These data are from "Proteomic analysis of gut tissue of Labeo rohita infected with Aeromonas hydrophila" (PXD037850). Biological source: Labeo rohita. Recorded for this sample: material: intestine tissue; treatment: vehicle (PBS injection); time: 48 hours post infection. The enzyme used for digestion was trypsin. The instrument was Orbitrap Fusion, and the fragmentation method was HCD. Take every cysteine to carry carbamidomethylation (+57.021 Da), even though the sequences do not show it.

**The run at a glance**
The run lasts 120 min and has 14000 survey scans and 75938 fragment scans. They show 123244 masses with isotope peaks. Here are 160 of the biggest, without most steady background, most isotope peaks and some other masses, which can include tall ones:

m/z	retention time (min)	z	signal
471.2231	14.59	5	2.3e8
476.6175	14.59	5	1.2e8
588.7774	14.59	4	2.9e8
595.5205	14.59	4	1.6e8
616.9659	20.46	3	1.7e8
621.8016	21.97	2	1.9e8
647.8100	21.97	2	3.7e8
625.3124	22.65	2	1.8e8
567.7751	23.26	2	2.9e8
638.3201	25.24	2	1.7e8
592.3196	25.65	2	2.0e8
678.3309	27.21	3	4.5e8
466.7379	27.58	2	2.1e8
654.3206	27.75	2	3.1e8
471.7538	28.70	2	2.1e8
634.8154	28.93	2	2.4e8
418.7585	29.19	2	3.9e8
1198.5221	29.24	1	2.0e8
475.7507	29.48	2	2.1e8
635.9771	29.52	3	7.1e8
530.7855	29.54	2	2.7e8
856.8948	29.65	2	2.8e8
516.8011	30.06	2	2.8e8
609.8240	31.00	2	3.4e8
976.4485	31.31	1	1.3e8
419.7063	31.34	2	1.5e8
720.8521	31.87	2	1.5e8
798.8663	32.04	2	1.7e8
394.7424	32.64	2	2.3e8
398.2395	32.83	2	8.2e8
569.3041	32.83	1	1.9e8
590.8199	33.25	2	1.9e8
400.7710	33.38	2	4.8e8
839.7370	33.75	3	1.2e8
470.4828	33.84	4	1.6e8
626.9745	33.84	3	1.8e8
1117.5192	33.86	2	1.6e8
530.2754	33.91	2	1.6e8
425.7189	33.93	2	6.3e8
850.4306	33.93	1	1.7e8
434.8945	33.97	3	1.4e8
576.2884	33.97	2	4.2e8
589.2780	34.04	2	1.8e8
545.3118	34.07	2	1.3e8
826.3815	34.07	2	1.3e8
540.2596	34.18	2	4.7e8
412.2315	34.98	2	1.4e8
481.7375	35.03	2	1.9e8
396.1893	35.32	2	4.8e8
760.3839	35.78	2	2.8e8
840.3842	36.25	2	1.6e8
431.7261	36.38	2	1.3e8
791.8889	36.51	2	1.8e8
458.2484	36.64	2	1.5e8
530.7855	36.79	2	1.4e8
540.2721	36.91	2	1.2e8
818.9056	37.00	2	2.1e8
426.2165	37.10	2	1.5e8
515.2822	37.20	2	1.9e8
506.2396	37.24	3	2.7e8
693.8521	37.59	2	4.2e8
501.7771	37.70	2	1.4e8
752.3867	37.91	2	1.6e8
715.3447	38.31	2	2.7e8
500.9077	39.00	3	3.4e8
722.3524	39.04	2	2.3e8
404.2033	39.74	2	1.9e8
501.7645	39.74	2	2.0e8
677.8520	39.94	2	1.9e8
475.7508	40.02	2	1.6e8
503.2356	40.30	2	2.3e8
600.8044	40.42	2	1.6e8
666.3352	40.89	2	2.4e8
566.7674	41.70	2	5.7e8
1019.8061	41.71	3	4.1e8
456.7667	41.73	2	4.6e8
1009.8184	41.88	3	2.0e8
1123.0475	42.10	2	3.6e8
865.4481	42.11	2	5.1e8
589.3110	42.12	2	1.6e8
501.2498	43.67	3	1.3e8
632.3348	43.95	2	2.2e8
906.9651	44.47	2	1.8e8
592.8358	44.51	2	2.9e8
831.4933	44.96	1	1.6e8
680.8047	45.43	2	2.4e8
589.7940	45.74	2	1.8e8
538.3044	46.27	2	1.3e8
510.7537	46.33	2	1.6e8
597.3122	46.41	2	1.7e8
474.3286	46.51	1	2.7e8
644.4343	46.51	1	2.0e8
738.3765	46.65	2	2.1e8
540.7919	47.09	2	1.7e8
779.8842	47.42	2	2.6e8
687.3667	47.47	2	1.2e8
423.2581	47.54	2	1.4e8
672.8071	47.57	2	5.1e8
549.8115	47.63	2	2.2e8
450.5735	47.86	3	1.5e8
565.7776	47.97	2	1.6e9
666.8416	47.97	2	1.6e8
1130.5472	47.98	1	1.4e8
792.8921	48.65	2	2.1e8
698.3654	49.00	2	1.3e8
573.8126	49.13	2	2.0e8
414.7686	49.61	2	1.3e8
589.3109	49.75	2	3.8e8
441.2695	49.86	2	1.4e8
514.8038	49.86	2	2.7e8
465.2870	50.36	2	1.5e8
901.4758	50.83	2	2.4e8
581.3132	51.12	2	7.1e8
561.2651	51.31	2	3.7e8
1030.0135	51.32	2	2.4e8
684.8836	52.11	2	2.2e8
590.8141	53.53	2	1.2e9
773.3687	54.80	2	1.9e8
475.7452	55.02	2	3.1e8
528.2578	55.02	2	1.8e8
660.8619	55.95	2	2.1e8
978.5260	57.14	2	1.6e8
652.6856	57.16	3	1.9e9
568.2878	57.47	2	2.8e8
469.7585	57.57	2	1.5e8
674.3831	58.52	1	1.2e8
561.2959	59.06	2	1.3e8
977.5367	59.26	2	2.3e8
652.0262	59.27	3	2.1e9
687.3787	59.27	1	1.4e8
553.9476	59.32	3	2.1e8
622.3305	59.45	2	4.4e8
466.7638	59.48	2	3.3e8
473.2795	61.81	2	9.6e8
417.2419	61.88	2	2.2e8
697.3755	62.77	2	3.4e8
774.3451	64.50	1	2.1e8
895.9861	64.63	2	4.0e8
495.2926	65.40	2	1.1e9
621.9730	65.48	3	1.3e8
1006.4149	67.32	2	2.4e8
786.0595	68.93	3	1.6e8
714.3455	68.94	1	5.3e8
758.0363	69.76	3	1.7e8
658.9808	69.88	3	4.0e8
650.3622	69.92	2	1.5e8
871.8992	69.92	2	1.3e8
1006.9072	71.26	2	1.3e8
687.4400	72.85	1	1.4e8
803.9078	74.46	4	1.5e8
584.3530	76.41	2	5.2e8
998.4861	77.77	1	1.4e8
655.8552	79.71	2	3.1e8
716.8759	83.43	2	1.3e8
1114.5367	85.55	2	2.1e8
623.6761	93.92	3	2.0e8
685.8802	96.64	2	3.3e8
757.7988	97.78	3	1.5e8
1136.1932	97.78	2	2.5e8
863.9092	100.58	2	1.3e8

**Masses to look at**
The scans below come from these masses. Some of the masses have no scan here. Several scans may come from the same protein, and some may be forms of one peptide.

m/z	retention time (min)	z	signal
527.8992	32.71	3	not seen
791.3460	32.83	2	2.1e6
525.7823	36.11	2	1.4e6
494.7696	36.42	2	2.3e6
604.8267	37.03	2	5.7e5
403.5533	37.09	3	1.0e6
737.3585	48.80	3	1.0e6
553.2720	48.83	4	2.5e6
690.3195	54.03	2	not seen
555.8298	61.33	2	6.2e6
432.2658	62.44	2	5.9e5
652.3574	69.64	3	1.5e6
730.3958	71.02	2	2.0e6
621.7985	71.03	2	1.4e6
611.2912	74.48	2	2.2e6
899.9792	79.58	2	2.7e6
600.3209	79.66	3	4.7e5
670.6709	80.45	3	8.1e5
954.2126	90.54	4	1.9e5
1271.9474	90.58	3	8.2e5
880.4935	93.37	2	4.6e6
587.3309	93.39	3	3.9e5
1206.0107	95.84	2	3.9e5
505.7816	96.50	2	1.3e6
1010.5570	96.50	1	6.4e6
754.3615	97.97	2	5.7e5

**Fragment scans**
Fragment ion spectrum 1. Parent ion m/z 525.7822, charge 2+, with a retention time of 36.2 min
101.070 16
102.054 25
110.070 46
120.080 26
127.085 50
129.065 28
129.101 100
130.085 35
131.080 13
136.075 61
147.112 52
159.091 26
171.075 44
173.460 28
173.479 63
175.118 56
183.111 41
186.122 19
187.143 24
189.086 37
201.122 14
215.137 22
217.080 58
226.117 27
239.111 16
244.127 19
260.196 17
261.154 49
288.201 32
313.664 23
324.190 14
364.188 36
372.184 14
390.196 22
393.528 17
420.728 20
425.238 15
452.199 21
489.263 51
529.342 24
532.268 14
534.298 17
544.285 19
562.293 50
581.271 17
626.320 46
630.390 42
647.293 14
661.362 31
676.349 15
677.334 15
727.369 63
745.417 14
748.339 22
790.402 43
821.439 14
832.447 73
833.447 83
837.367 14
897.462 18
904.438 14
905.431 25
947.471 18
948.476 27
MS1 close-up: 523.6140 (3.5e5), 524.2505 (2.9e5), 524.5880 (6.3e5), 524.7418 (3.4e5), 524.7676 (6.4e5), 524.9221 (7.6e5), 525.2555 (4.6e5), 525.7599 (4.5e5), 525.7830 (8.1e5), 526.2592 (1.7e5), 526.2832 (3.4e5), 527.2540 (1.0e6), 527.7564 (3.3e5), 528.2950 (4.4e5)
Candidate sequences:
1) (pyro)-QVITHVENK (prob. 99%)
Protein: Cytosolic non-specific dipeptidase (ROHU_020834, A0A498NAX8)
Ion assignments: 101.07 = imm. Q; 102.05 = imm. E; 110.07 = imm. H; 129.10 = y1-H2O; 130.09 = y1-NH3; 147.11 = y1; 183.11 = a2; 244.13 = y2-NH3; 261.15 = y2; 313.66 = y5^2; 324.19 = b3; 364.19 = y6^2; 372.18 = y3-H2O; 390.20 = y3; 420.73 = y7^2; 425.24 = b4; 489.26 = y4; 534.30 = a5; 544.29 = b5-H2O; 562.29 = b5; 626.32 = y5; 661.36 = b6; 727.37 = y6; 790.40 = b7; 904.44 = b8
Further peaks fit a co-eluting peptide: TDSDTQLIR (2+), giving 175.12 = y1; 217.08 = b2; 288.20 = y2; 529.34 = y4; 630.39 = y5; 745.42 = y6; 832.45 = y7; 947.47 = y8

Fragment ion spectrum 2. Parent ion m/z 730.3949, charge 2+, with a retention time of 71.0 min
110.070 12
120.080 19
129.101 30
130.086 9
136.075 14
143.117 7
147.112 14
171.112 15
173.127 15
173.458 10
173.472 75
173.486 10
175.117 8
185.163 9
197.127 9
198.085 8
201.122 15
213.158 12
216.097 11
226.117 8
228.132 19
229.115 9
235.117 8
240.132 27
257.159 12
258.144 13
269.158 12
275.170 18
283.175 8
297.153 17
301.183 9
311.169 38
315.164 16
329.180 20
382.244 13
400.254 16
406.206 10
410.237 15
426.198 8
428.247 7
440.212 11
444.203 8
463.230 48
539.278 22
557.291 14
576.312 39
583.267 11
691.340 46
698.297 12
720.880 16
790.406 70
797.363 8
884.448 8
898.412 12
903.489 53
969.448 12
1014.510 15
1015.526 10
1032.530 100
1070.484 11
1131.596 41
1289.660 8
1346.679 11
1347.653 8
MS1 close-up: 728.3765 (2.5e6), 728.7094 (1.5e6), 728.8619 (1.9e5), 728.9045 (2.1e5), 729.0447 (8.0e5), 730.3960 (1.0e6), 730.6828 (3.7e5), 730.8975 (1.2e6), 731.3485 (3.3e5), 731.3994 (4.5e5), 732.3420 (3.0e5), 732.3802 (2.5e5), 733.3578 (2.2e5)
Candidate sequences:
1) LGGTVEIVDIGMQK (prob. 99%)
Protein: Cytosolic non-specific dipeptidase (ROHU_020834, A0A498NAX8)
Ion assignments: 129.10 = y1-H2O; 130.09 = y1-NH3; 143.12 = a2; 147.11 = y1; 171.11 = b2; 173.13 = TV-CO internal; 185.16 = IV-CO internal; 198.09 = GGT-H2O internal; 201.12 = TV internal; 213.16 = IV internal; 216.10 = GGT internal; 228.13 = b3; 229.12 = VE internal; 257.16 = y2-H2O; 258.14 = y2-NH3; 275.17 = y2; 301.18 = a4; 311.17 = b4-H2O; 315.16 = GGTV internal; 329.18 = b4; 400.25 = a5; 406.21 = y3; 410.24 = b5-H2O; 428.25 = b5; 463.23 = y4; 539.28 = b6-H2O; 557.29 = b6; 576.31 = y5; 691.34 = y6; 790.41 = y7; 903.49 = y8; 1014.51 = y9-H2O; 1032.53 = y9; 1131.60 = y10; 1289.66 = y12; 1346.68 = y13
Further peaks fit a co-eluting peptide: EKPSYICEITATVDYTGDK (3+), giving 583.27 = y5; 698.30 = y6; 797.36 = y7; 898.41 = y8; 969.45 = y9; 1070.48 = y10

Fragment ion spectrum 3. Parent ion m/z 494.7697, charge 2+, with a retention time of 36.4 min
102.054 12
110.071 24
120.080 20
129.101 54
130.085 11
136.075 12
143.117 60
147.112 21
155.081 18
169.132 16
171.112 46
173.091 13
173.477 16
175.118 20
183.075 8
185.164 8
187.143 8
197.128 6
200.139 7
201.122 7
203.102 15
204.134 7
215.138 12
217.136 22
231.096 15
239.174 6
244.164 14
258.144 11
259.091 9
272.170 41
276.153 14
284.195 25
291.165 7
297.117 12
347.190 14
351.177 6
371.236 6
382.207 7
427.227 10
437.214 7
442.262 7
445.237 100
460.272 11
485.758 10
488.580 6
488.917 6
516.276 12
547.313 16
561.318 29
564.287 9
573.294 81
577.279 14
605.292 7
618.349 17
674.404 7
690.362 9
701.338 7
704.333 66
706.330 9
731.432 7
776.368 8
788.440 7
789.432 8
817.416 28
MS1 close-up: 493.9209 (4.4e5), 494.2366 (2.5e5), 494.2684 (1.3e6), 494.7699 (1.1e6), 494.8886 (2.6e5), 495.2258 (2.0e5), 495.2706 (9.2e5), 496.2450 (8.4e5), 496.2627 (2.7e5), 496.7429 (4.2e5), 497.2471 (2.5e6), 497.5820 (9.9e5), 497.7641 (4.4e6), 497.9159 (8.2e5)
Candidate sequences:
1) EANITLAEK (prob. 99%)
Protein: Protein FAM162B (H4Q32_020198, A0ABQ8LE65)
Ion assignments: 102.05 = a1; 129.10 = y1-H2O; 130.09 = y1-NH3; 147.11 = y1; 173.09 = a2; 183.08 = b2-H2O; 258.14 = y2-H2O; 276.15 = y2; 297.12 = b3-H2O; 347.19 = y3; 442.26 = y4-H2O; 460.27 = y4; 485.76 = precursor-H2O^2; 561.32 = y5; 674.40 = y6; 788.44 = y7
Further peaks fit a co-eluting peptide: AVIMGAPGSGK (2+), giving 171.11 = b2; 204.13 = y2; 284.20 = b3; 291.17 = y3; 445.24 = y5; 516.28 = y6; 573.29 = y7; 704.33 = y8; 817.42 = y9

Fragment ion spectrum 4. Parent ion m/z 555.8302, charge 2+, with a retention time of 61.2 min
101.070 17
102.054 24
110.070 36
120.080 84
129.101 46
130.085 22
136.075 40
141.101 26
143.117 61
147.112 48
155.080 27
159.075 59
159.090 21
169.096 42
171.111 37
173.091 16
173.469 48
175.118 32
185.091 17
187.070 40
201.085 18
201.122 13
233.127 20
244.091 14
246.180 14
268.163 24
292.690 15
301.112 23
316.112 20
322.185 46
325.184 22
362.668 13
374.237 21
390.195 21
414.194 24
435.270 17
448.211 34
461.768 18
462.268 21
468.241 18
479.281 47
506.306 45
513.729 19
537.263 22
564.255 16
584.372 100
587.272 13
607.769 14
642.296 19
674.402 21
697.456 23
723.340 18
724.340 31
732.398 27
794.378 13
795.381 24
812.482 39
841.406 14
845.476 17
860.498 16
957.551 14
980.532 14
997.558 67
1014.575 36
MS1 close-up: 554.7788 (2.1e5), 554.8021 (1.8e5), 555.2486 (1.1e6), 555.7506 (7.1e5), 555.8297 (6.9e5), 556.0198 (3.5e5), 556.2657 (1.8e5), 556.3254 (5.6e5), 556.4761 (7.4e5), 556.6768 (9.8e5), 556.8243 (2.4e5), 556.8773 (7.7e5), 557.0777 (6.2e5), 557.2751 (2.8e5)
Candidate sequences:
1) IGQDLPINIK (prob. 99%)
Protein: Cytosolic non-specific dipeptidase (ROHU_020834, A0A498NAX8)
Ion assignments: 101.07 = imm. Q; 129.10 = y1-H2O; 130.09 = y1-NH3; 143.12 = a2; 147.11 = y1; 171.11 = b2; 292.69 = y5^2; 301.11 = GQD internal; 325.18 = PIN internal; 374.24 = y3; 414.19 = b4; 461.77 = y8-H2O^2; 462.27 = y8-H2O^2 M+1; 584.37 = y5; 697.46 = y6; 812.48 = y7; 980.53 = y9-NH3; 997.56 = y9

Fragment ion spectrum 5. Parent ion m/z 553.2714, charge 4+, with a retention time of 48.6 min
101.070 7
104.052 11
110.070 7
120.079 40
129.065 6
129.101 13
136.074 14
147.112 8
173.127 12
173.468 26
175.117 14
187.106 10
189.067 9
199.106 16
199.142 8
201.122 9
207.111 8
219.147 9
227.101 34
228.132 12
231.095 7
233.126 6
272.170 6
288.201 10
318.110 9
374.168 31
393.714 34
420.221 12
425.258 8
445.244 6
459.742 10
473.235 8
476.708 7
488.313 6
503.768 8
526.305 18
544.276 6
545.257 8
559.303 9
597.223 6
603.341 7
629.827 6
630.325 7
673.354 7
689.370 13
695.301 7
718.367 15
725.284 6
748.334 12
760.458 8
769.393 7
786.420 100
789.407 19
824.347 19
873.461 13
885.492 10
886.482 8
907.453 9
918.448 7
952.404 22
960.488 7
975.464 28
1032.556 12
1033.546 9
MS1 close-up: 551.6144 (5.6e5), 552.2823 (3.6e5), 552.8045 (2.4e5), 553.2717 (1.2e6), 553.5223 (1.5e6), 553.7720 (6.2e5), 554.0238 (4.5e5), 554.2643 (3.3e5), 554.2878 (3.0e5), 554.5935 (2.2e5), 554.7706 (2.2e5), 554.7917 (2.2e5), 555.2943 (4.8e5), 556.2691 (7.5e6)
Candidate sequences:
1) VQQHSDEQPEFVPYTHLR (prob. 99%)
Protein: Hermansky-Pudlak syndrome 4 protein (H4Q32_007089, A0ABQ8MFH4)
Ion assignments: 101.07 = imm. Q; 110.07 = imm. H; 120.08 = imm. F; 136.07 = imm. Y; 175.12 = y1; 199.11 = PE-CO internal; 227.10 = PE internal; 228.13 = b2; 288.20 = y2; 374.17 = PEF internal; 393.71 = y6^2; 420.22 = y10^3; 425.26 = y3; 473.24 = PEFV internal; 476.71 = b8^2; 526.31 = y4; 629.83 = y10^2; 630.33 = y10^2 M+1; 689.37 = y5; 695.30 = b6; 769.39 = y6-NH3; 786.42 = y6; 824.35 = b7; 885.49 = y7; 952.40 = b8; 1032.56 = y8

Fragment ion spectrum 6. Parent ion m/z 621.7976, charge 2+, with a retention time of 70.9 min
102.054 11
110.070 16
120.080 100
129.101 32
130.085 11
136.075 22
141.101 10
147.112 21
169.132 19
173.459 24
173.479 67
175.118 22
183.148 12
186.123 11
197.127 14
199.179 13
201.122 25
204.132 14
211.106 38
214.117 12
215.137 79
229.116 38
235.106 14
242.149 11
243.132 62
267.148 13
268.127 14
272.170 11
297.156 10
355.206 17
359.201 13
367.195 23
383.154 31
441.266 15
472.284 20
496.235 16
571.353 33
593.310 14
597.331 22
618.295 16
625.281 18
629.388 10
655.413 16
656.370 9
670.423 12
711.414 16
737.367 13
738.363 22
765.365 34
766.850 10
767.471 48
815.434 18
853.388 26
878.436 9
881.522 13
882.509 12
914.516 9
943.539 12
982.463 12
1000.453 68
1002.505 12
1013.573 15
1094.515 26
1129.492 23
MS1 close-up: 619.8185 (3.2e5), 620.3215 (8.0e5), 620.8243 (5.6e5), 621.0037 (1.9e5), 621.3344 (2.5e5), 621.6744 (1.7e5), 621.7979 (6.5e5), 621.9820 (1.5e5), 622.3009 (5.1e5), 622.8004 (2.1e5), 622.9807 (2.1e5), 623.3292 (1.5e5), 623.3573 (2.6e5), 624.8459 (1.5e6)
Candidate sequences:
1) IEFDLEEYGK (prob. 99%)
Protein: Cytosolic non-specific dipeptidase (ROHU_020834, A0A498NAX8)
Ion assignments: 102.05 = imm. E; 120.08 = imm. F; 129.10 = y1-H2O; 130.09 = y1-NH3; 136.08 = imm. Y; 147.11 = y1; 186.12 = y2-H2O; 204.13 = y2; 215.14 = a2; 243.13 = b2; 367.20 = y3; 496.24 = y4; 625.28 = y5; 738.36 = y6; 853.39 = y7; 1000.45 = y8; 1129.49 = y9
Further peaks fit a co-eluting peptide: RFEQGFITDPVVLSPR (3+), giving 175.12 = y1; 272.17 = y2; 359.20 = y3; 472.28 = y4; 571.35 = y5; 618.30 = b5; 670.42 = y6; 765.37 = b6; 767.47 = y7; 1094.52 = b9

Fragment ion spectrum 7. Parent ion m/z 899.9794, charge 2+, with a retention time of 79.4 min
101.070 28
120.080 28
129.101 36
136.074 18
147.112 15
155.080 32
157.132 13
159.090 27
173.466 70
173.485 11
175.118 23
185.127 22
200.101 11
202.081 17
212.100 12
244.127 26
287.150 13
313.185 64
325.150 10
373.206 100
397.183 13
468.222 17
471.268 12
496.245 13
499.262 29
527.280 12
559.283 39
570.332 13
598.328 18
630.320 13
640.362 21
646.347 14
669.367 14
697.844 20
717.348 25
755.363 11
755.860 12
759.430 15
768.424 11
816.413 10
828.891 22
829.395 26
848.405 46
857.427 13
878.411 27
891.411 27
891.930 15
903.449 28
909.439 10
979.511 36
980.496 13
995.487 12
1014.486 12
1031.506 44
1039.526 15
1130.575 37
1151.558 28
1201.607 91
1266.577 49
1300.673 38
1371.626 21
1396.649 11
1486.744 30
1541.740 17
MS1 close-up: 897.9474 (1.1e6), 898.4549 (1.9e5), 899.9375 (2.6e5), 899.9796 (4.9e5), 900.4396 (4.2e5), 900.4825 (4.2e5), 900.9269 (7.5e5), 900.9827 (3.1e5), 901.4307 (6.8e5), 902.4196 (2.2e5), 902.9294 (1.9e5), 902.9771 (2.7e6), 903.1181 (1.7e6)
Candidate sequences:
1) LAQWVAVQSVSAWPEK (prob. 99%)
Protein: Cytosolic non-specific dipeptidase (ROHU_020834, A0A498NAX8)
Ion assignments: 101.07 = imm. Q; 129.10 = y1-H2O; 147.11 = y1; 157.13 = a2; 159.09 = imm. W; 185.13 = b2; 200.10 = AQ internal; 313.19 = b3; 373.21 = y3; 471.27 = a4; 499.26 = b4; 559.28 = y4; 570.33 = a5; 598.33 = b5; 630.32 = y5; 669.37 = b6; 717.35 = y6; 768.42 = b7; 816.41 = y7; 903.45 = y8; 1014.49 = y9-NH3; 1031.51 = y9; 1130.58 = y10; 1201.61 = y11; 1300.67 = y12; 1486.74 = y13

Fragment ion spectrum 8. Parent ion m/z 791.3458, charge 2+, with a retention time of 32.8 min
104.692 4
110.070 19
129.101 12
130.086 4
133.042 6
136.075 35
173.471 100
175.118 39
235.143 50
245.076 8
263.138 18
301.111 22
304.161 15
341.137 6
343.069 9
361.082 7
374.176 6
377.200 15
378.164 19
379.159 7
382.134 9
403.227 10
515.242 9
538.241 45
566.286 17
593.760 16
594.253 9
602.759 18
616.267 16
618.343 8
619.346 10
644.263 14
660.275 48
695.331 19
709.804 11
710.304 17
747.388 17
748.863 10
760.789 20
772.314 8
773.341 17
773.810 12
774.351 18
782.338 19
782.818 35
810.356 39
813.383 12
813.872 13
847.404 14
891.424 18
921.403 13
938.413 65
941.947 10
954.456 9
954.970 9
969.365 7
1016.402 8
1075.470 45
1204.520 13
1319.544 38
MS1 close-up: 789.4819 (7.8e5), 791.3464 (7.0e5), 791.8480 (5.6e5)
Candidate sequences:
1) YVDEHQDEYVER (prob. 99%)
Protein: Cytosolic non-specific dipeptidase (ROHU_020834, A0A498NAX8)
Ion assignments: 110.07 = imm. H; 136.08 = imm. Y; 175.12 = y1; 235.14 = a2; 245.08 = DE internal; 263.14 = b2; 304.16 = y2; 378.16 = b3; 382.13 = DEH internal; 403.23 = y3; 538.24 = y8^2; 566.29 = y4; 593.76 = y9-H2O^2; 594.25 = y9-NH3^2; 602.76 = y9^2; 616.27 = a5; 644.26 = b5; 660.28 = y10^2; 695.33 = y5; 709.80 = y11^2; 710.30 = y11^2 M+1; 772.31 = b6; 782.34 = precursor-H2O^2; 782.82 = precursor-NH3^2; 810.36 = y6; 938.41 = y7; 1016.40 = b8; 1075.47 = y8; 1204.52 = y9; 1319.54 = y10

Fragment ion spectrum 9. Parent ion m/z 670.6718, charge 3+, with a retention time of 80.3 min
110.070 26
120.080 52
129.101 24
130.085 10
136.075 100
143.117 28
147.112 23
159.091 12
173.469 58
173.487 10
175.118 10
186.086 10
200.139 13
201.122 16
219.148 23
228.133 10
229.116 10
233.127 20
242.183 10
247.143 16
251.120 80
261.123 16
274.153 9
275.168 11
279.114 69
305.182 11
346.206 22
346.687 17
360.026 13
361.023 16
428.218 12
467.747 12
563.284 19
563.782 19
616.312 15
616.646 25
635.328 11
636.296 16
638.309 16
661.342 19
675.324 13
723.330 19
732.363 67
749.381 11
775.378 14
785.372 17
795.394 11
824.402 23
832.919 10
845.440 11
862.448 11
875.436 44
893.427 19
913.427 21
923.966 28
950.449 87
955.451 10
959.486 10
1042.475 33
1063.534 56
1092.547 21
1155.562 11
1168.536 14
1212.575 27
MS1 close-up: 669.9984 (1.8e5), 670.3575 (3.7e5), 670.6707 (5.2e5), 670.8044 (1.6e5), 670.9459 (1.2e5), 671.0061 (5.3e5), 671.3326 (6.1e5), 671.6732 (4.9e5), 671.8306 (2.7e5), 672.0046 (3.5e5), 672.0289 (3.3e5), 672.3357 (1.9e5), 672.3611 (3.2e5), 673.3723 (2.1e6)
Candidate sequences:
1) YPSLSLHGIEGAFYEAGAK (prob. 99%)
Protein: Cytosolic non-specific dipeptidase (ROHU_020834, A0A498NAX8)
Ion assignments: 110.07 = imm. H; 120.08 = imm. F; 129.10 = y1-H2O; 130.09 = y1-NH3; 136.08 = imm. Y; 147.11 = y1; 200.14 = y2-H2O; 201.12 = y2-NH3; 233.13 = a2; 261.12 = b2; 275.17 = y3; 346.21 = y4; 428.22 = b8^2; 616.31 = y18^3; 616.65 = y18^3 M+1; 638.31 = y6; 661.34 = b6; 675.32 = y13^2; 775.38 = y15^2; 785.37 = y7; 875.44 = y17^2; 913.43 = y9; 923.97 = y18^2; 1042.48 = y10; 1155.56 = y11; 1212.58 = y12

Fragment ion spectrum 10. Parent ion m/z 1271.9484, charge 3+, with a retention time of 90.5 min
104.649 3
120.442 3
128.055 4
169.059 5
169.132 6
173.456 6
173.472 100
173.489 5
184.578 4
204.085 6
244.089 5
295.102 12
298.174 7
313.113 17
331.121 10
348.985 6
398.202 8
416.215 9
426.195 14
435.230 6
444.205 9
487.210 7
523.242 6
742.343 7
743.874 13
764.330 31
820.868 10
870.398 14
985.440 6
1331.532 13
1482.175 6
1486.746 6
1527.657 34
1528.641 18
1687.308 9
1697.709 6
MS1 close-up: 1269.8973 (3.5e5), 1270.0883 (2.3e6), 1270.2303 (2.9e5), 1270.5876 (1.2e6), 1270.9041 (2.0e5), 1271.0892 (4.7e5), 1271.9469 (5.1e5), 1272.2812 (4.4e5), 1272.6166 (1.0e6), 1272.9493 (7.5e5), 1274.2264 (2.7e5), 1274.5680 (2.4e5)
Candidate sequences:
1) EGGSIPVTLTFQEATGQNVMLLPVGSSDDGAHSQNEK (prob. 90%)
Protein: Cytosolic non-specific dipeptidase (ROHU_020834, A0A498NAX8)
Ion assignments: 169.06 = b2-H2O; 244.09 = b3; 298.17 = SIP internal; 313.11 = b4-H2O; 331.12 = b4; 426.20 = b5-H2O; 444.21 = b5; 523.24 = b6-H2O; 742.34 = y6; 764.33 = y15^2; 820.87 = y16^2; 870.40 = y8; 1331.53 = y13; 1527.66 = y15

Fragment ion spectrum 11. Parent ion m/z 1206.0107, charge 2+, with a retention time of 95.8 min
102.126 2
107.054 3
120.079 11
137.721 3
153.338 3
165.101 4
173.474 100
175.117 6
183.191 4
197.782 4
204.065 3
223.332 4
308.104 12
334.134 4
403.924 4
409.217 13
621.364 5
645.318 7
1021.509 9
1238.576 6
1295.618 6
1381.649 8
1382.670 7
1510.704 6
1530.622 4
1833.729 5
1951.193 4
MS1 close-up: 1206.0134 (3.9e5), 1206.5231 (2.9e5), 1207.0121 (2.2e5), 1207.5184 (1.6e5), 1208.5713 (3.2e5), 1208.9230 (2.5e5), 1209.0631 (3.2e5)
Candidate sequences:
1) FCFEGMEESGSEGLDDLVFSR (prob. 90%)
Protein: Cytosolic non-specific dipeptidase (ROHU_020834, A0A498NAX8)
Ion assignments: 120.08 = imm. F; 175.12 = y1; 308.10 = b2; 409.22 = y3; 621.36 = y5; 1381.65 = y13; 1510.70 = y14

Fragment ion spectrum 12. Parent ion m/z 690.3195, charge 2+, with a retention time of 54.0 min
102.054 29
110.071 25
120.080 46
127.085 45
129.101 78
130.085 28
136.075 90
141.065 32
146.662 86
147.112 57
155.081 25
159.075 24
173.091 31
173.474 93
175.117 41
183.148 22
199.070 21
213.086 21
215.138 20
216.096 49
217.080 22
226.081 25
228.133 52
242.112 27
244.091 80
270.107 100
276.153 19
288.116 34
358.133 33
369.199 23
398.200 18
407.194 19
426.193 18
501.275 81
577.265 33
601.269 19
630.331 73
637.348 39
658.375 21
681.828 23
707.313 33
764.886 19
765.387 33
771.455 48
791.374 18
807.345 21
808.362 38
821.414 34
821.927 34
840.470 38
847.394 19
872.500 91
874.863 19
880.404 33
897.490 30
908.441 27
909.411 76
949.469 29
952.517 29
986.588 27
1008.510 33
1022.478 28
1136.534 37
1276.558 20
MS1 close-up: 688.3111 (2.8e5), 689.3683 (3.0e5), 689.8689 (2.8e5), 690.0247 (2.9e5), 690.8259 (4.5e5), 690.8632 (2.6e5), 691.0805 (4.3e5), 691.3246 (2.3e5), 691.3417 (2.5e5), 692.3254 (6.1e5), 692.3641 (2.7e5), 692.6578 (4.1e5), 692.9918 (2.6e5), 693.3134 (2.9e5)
Candidate sequences:
1) NENLTTWNMEK (prob. 99%)
Protein: Protein FAM162B (H4Q32_020198, A0ABQ8LE65)
Ion assignments: 102.05 = imm. E; 129.10 = y1-H2O; 130.09 = y1-NH3; 147.11 = y1; 216.10 = a2; 226.08 = b2-H2O; 244.09 = b2; 276.15 = y2; 358.13 = b3; 407.19 = y3; 707.31 = y5; 808.36 = y6; 909.41 = y7; 1022.48 = y8; 1136.53 = y9

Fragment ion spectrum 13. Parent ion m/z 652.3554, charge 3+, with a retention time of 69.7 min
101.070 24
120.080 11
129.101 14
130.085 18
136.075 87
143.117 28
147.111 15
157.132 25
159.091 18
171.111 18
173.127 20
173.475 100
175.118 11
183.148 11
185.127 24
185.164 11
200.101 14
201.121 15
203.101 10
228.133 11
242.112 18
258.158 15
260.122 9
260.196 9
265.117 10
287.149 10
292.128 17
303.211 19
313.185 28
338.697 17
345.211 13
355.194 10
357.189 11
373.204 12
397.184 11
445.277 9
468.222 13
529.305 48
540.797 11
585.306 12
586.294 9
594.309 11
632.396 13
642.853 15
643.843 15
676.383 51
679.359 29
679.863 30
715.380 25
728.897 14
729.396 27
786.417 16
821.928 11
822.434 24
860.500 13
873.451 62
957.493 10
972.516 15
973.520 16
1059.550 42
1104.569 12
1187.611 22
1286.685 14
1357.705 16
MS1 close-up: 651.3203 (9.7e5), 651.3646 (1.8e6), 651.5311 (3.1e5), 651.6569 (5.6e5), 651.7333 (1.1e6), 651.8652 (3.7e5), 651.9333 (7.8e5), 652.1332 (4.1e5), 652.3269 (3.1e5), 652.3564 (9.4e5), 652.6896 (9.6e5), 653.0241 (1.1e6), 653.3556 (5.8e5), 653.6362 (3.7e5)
Compared with scan 7, the neutral mass is about 156.10 Da heavier. Shared peaks include that scan's b2 and b3. Shifted by that mass: that scan's y1 to 303.21 (y2 here), y3 to 529.31 (y4 here), y4 to 715.38 (y5 here), y5 to 786.42 (y6 here), y6 to 873.45 (y7 here).
Candidate sequences:
1) LAQWVAVQSVSAWPEKR (prob. 99%)
Protein: Cytosolic non-specific dipeptidase (ROHU_020834, A0A498NAX8)
Ion assignments: 101.07 = imm. Q; 157.13 = a2; 159.09 = imm. W; 175.12 = y1; 185.13 = b2; 303.21 = y2; 313.19 = b3; 355.19 = PEK internal; 357.19 = WVA internal; 529.31 = y4; 585.31 = y10-H2O^2; 594.31 = y10^2; 643.84 = y11^2; 679.36 = y12^2; 679.86 = y12^2 M+1; 715.38 = y5; 728.90 = y13^2; 786.42 = y6; 821.93 = y14^2; 873.45 = y7; 972.52 = y8; 973.52 = y8 M+1; 1059.55 = y9; 1187.61 = y10; 1286.69 = y11; 1357.71 = y12

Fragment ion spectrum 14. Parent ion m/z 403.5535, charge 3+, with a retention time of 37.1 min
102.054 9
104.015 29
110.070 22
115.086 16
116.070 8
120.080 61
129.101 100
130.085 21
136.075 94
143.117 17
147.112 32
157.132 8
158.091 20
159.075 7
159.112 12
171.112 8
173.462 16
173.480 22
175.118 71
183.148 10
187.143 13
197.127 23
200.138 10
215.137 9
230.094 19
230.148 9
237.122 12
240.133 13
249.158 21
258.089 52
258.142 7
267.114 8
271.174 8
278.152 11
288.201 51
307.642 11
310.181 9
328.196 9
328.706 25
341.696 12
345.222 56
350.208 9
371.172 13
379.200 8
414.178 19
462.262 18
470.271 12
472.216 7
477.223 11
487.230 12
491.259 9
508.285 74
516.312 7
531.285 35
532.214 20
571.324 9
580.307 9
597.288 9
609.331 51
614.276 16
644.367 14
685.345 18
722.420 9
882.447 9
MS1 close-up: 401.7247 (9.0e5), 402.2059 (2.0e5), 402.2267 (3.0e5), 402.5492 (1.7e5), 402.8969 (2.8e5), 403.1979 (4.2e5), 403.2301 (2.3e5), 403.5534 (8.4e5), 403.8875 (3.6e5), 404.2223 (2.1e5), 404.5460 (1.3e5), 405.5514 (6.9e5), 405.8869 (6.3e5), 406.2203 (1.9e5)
Candidate sequences:
1) TKPCITYGLR (prob. 98%)
Protein: Cytosolic non-specific dipeptidase (ROHU_020834, A0A498NAX8)
Ion assignments: 136.08 = imm. Y; 158.09 = y1-NH3; 175.12 = y1; 230.15 = b2; 271.17 = y2-NH3; 288.20 = y2; 328.20 = y3-NH3; 345.22 = y3; 371.17 = PCI internal; 472.22 = PCIT internal; 487.23 = b4; 491.26 = y4-NH3; 508.29 = y4; 609.33 = y5; 722.42 = y6; 882.45 = y7

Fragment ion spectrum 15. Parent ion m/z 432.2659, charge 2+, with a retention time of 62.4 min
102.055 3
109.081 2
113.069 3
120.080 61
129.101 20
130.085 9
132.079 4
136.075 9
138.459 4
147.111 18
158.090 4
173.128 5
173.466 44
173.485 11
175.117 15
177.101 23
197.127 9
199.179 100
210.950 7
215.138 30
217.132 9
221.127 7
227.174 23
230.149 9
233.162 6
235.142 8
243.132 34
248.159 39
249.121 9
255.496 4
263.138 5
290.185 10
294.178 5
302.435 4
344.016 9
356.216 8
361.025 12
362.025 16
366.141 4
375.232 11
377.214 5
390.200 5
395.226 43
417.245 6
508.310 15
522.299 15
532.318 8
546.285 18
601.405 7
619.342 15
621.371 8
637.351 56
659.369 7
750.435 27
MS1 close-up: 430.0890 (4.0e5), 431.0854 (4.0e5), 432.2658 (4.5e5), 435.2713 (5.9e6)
Candidate sequences:
1) LIEIFTK (prob. 99%)
Protein: 45 kDa calcium-binding protein (ROHU_020342, A0A498MXY2)
Ion assignments: 102.06 = imm. E; 120.08 = imm. F; 129.10 = y1-H2O; 130.09 = y1-NH3; 147.11 = y1; 199.18 = a2; 215.14 = IE-CO internal; 221.13 = FT-CO internal; 227.17 = b2; 230.15 = y2-H2O; 243.13 = IE internal; 248.16 = y2; 249.12 = FT internal; 356.22 = b3; 377.21 = y3-H2O; 390.20 = EIF internal; 395.23 = y3; 508.31 = y4; 619.34 = y5-H2O; 637.35 = y5; 750.44 = y6

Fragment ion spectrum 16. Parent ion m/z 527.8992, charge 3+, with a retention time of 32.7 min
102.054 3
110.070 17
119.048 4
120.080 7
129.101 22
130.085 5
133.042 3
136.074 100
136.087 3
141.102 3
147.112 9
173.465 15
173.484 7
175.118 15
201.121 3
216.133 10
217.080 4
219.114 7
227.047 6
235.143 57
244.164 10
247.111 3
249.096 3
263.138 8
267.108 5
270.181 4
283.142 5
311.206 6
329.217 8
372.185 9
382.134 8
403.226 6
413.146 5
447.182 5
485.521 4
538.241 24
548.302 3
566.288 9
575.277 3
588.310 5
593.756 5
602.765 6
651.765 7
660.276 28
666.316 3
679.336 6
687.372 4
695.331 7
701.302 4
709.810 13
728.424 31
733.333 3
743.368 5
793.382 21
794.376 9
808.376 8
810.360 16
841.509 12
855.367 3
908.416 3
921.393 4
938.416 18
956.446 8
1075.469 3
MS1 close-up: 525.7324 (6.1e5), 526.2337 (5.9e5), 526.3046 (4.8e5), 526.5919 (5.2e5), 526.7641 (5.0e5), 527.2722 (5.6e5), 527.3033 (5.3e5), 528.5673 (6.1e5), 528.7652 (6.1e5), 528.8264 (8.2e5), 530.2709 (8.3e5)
Same neutral mass as scan 8, at another charge and at about the same time. Recurring here: that scan's y5, y6, y7, y8, y8^2, y9^2, y10^2 and y11^2.
Candidate sequences:
1) YVDEHQDEYVER (prob. 99%)
Protein: Cytosolic non-specific dipeptidase (ROHU_020834, A0A498NAX8)
Ion assignments: 102.05 = imm. E; 110.07 = imm. H; 136.07 = imm. Y; 175.12 = y1; 235.14 = a2; 249.10 = EH-H2O internal; 263.14 = b2; 267.11 = EH internal; 382.13 = DEH internal; 403.23 = y3; 538.24 = y8^2; 566.29 = y4; 593.76 = y9-H2O^2; 602.77 = y9^2; 651.77 = y10-NH3^2; 660.28 = y10^2; 695.33 = y5; 701.30 = y11-NH3^2; 709.81 = y11^2; 810.36 = y6; 921.39 = y7-NH3; 938.42 = y7; 1075.47 = y8
Further peaks fit a co-eluting peptide: VYNMNTVSK (2+), giving 147.11 = y1; 548.30 = y5; 679.34 = y6; 793.38 = y7; 956.45 = y8

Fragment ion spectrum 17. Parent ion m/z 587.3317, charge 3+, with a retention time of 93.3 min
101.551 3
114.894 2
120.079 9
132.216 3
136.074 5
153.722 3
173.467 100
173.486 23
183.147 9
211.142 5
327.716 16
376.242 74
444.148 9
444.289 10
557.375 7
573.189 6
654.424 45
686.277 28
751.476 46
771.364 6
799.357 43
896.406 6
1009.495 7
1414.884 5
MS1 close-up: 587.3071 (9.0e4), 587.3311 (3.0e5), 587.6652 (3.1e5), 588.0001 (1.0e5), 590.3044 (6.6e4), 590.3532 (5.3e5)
Candidate sequences:
1) LPCGEEIPLPPIVLGR (prob. 99%)
Protein: Cytosolic non-specific dipeptidase (ROHU_020834, A0A498NAX8)
Ion assignments: 183.15 = a2; 211.14 = b2; 327.72 = y6^2; 376.24 = y7^2; 444.15 = PCGE internal; 444.29 = y4; 557.38 = y5; 573.19 = PCGEE internal; 654.42 = y6; 686.28 = b6; 751.48 = y7; 771.36 = a7; 799.36 = b7; 896.41 = b8; 1009.50 = b9

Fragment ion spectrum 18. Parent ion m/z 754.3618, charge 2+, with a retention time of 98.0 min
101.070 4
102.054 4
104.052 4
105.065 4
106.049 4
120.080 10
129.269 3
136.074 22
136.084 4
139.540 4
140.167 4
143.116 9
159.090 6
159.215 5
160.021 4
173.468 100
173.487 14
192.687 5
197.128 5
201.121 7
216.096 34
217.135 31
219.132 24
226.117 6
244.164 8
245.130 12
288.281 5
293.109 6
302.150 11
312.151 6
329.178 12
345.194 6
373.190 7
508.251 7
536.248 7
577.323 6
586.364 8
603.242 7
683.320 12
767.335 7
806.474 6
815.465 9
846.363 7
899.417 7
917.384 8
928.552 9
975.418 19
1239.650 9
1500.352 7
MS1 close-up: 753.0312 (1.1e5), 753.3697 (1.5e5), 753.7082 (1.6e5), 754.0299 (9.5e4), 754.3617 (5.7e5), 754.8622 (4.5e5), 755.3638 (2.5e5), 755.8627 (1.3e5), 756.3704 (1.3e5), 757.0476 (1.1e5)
Candidate sequences:
1) MLGAYFYEVSQLS (prob. 99%)
Protein: Cytosolic non-specific dipeptidase (ROHU_020834, A0A498NAX8)
Ion assignments: 101.07 = imm. Q; 102.05 = imm. E; 104.05 = imm. M; 106.05 = y1; 120.08 = imm. F; 136.07 = imm. Y; 201.12 = y2-H2O; 217.14 = a2; 219.13 = y2; 245.13 = b2; 302.15 = b3; 329.18 = y3-H2O; 345.19 = a4; 373.19 = b4; 508.25 = a5; 536.25 = b5; 603.24 = YFYE internal; 683.32 = b6; 975.42 = b8

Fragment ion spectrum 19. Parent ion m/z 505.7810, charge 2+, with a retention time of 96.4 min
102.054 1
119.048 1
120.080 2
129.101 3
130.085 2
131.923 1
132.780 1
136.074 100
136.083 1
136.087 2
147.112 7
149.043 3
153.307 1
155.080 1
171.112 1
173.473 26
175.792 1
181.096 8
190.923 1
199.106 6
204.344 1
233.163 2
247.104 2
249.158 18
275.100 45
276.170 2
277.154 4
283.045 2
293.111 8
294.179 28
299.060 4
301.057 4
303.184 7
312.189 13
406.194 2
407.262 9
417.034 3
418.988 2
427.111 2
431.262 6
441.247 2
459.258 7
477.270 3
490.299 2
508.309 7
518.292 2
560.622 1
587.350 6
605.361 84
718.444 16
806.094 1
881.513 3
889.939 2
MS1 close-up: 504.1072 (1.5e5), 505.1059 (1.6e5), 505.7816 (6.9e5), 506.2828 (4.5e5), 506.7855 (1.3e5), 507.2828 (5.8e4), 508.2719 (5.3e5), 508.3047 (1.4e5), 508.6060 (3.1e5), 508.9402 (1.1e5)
Candidate sequences:
1) (ac)-SYLPTLFK (prob. 99%)
Protein: Cytosolic non-specific dipeptidase (ROHU_020834, A0A498NAX8)
Ion assignments: 102.05 = a1; 120.08 = imm. F; 129.10 = y1-H2O; 130.09 = y1-NH3; 136.07 = imm. Y; 147.11 = y1; 171.11 = PT-CO internal; 181.10 = PT-H2O internal; 199.11 = PT internal; 275.10 = b2-H2O; 276.17 = y2-H2O; 277.15 = y2-NH3; 293.11 = b2; 294.18 = y2; 303.18 = y5^2; 312.19 = LPT internal; 406.19 = b3; 407.26 = y3; 459.26 = PTLF internal; 490.30 = y4-H2O; 508.31 = y4; 587.35 = y5-H2O; 605.36 = y5; 718.44 = y6; 881.51 = y7

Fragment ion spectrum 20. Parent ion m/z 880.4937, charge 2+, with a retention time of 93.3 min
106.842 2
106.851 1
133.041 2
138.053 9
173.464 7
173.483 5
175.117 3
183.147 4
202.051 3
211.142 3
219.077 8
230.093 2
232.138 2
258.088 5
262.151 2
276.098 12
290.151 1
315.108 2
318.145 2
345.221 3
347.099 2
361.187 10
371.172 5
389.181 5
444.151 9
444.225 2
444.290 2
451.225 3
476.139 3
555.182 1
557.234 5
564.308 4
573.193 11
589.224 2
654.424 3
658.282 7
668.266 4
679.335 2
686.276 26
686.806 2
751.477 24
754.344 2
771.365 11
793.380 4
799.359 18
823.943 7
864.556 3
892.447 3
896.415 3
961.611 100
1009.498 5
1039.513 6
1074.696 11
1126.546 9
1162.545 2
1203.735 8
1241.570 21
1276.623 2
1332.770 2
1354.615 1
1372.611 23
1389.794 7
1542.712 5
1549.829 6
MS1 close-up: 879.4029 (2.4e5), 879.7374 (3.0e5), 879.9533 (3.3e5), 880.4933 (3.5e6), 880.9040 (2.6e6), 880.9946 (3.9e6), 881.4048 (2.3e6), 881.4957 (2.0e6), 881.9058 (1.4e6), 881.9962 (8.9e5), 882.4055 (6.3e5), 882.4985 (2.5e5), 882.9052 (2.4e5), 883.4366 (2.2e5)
Same neutral mass as scan 17, in a different charge state and at about the same time. The peaks in common include scan 17's b2, b6, b7, b8, b9, y4, y6 and y7.
Candidate sequences:
1) LPCGEEIPLPPIVLGR (prob. 99%)
Protein: Cytosolic non-specific dipeptidase (ROHU_020834, A0A498NAX8)
Ion assignments: 133.04 = imm. C(cam); 175.12 = y1; 183.15 = a2; 211.14 = b2; 230.09 = PC-CO internal; 232.14 = y2; 258.09 = PC internal; 315.11 = PCG internal; 345.22 = y3; 347.10 = CGE internal; 371.17 = b3; 444.15 = PCGE internal; 444.29 = y4; 476.14 = CGEE internal; 557.23 = b5; 573.19 = PCGEE internal; 654.42 = y6; 658.28 = a6; 668.27 = b6-H2O; 686.28 = b6; 751.48 = y7; 771.37 = a7; 799.36 = b7; 823.94 = y15^2; 864.56 = y8; 896.42 = b8; 961.61 = y9; 1009.50 = b9; 1074.70 = y10; 1203.74 = y11; 1332.77 = y12; 1389.79 = y13; 1549.83 = y14

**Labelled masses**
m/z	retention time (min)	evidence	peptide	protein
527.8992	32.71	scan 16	YVDEHQDEYVER	Cytosolic non-specific dipeptidase (A0A498NAX8)
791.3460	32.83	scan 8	YVDEHQDEYVER	Cytosolic non-specific dipeptidase (A0A498NAX8)
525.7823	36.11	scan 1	(pyro)-QVITHVENK	Cytosolic non-specific dipeptidase (A0A498NAX8)
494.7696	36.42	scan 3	EANITLAEK	Protein FAM162B (A0ABQ8LE65)
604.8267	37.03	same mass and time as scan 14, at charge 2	TKPCITYGLR	Cytosolic non-specific dipeptidase (A0A498NAX8)
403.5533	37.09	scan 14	TKPCITYGLR	Cytosolic non-specific dipeptidase (A0A498NAX8)
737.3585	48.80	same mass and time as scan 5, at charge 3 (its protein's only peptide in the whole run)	VQQHSDEQPEFVPYTHLR	Hermansky-Pudlak syndrome 4 protein (A0ABQ8MFH4) (rests on one peptide)
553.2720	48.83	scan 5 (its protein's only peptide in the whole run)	VQQHSDEQPEFVPYTHLR	Hermansky-Pudlak syndrome 4 protein (A0ABQ8MFH4) (rests on one peptide)
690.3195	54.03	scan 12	NENLTTWNMEK	Protein FAM162B (A0ABQ8LE65)
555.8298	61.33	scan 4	IGQDLPINIK	Cytosolic non-specific dipeptidase (A0A498NAX8)
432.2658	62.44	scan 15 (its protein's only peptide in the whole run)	LIEIFTK	45 kDa calcium-binding protein (A0A498MXY2) (rests on one peptide)
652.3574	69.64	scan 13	LAQWVAVQSVSAWPEKR	Cytosolic non-specific dipeptidase (A0A498NAX8)
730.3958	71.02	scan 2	LGGTVEIVDIGMQK	Cytosolic non-specific dipeptidase (A0A498NAX8)
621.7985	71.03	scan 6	IEFDLEEYGK	Cytosolic non-specific dipeptidase (A0A498NAX8)
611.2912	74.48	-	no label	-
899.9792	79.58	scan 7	LAQWVAVQSVSAWPEK	Cytosolic non-specific dipeptidase (A0A498NAX8)
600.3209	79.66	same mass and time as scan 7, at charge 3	LAQWVAVQSVSAWPEK	Cytosolic non-specific dipeptidase (A0A498NAX8)
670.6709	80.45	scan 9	YPSLSLHGIEGAFYEAGAK	Cytosolic non-specific dipeptidase (A0A498NAX8)
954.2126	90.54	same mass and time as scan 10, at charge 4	EGGSIPVTLTFQEATGQNVMLLPVGSSDDGAHSQNEK	Cytosolic non-specific dipeptidase (A0A498NAX8)
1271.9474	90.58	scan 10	EGGSIPVTLTFQEATGQNVMLLPVGSSDDGAHSQNEK	Cytosolic non-specific dipeptidase (A0A498NAX8)
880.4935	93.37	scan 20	LPCGEEIPLPPIVLGR	Cytosolic non-specific dipeptidase (A0A498NAX8)
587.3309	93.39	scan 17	LPCGEEIPLPPIVLGR	Cytosolic non-specific dipeptidase (A0A498NAX8)
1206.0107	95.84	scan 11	FCFEGMEESGSEGLDDLVFSR	Cytosolic non-specific dipeptidase (A0A498NAX8)
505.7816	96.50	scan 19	(ac)-SYLPTLFK	Cytosolic non-specific dipeptidase (A0A498NAX8)
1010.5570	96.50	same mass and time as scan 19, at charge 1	(ac)-SYLPTLFK	Cytosolic non-specific dipeptidase (A0A498NAX8)
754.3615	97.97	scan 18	MLGAYFYEVSQLS	Cytosolic non-specific dipeptidase (A0A498NAX8)

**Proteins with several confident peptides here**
- Scans 1, 2, 4, 6, 7, 8, 9, 10, 11, 13, 14, 16, 17, 18, 19 and 20: 14 peptides of Cytosolic non-specific dipeptidase (ROHU_020834, A0A498NAX8). These scans cover residues 2-38, 55-84, 150-180, 202-211, 280-289, 311-329, 356-364, 414-450 and 462-474 of its 474 residues.
- Scans 3 and 12: 2 peptides of Protein FAM162B (H4Q32_020198, A0ABQ8LE65). These scans cover residues 92-102 and 115-123 of its 125 residues.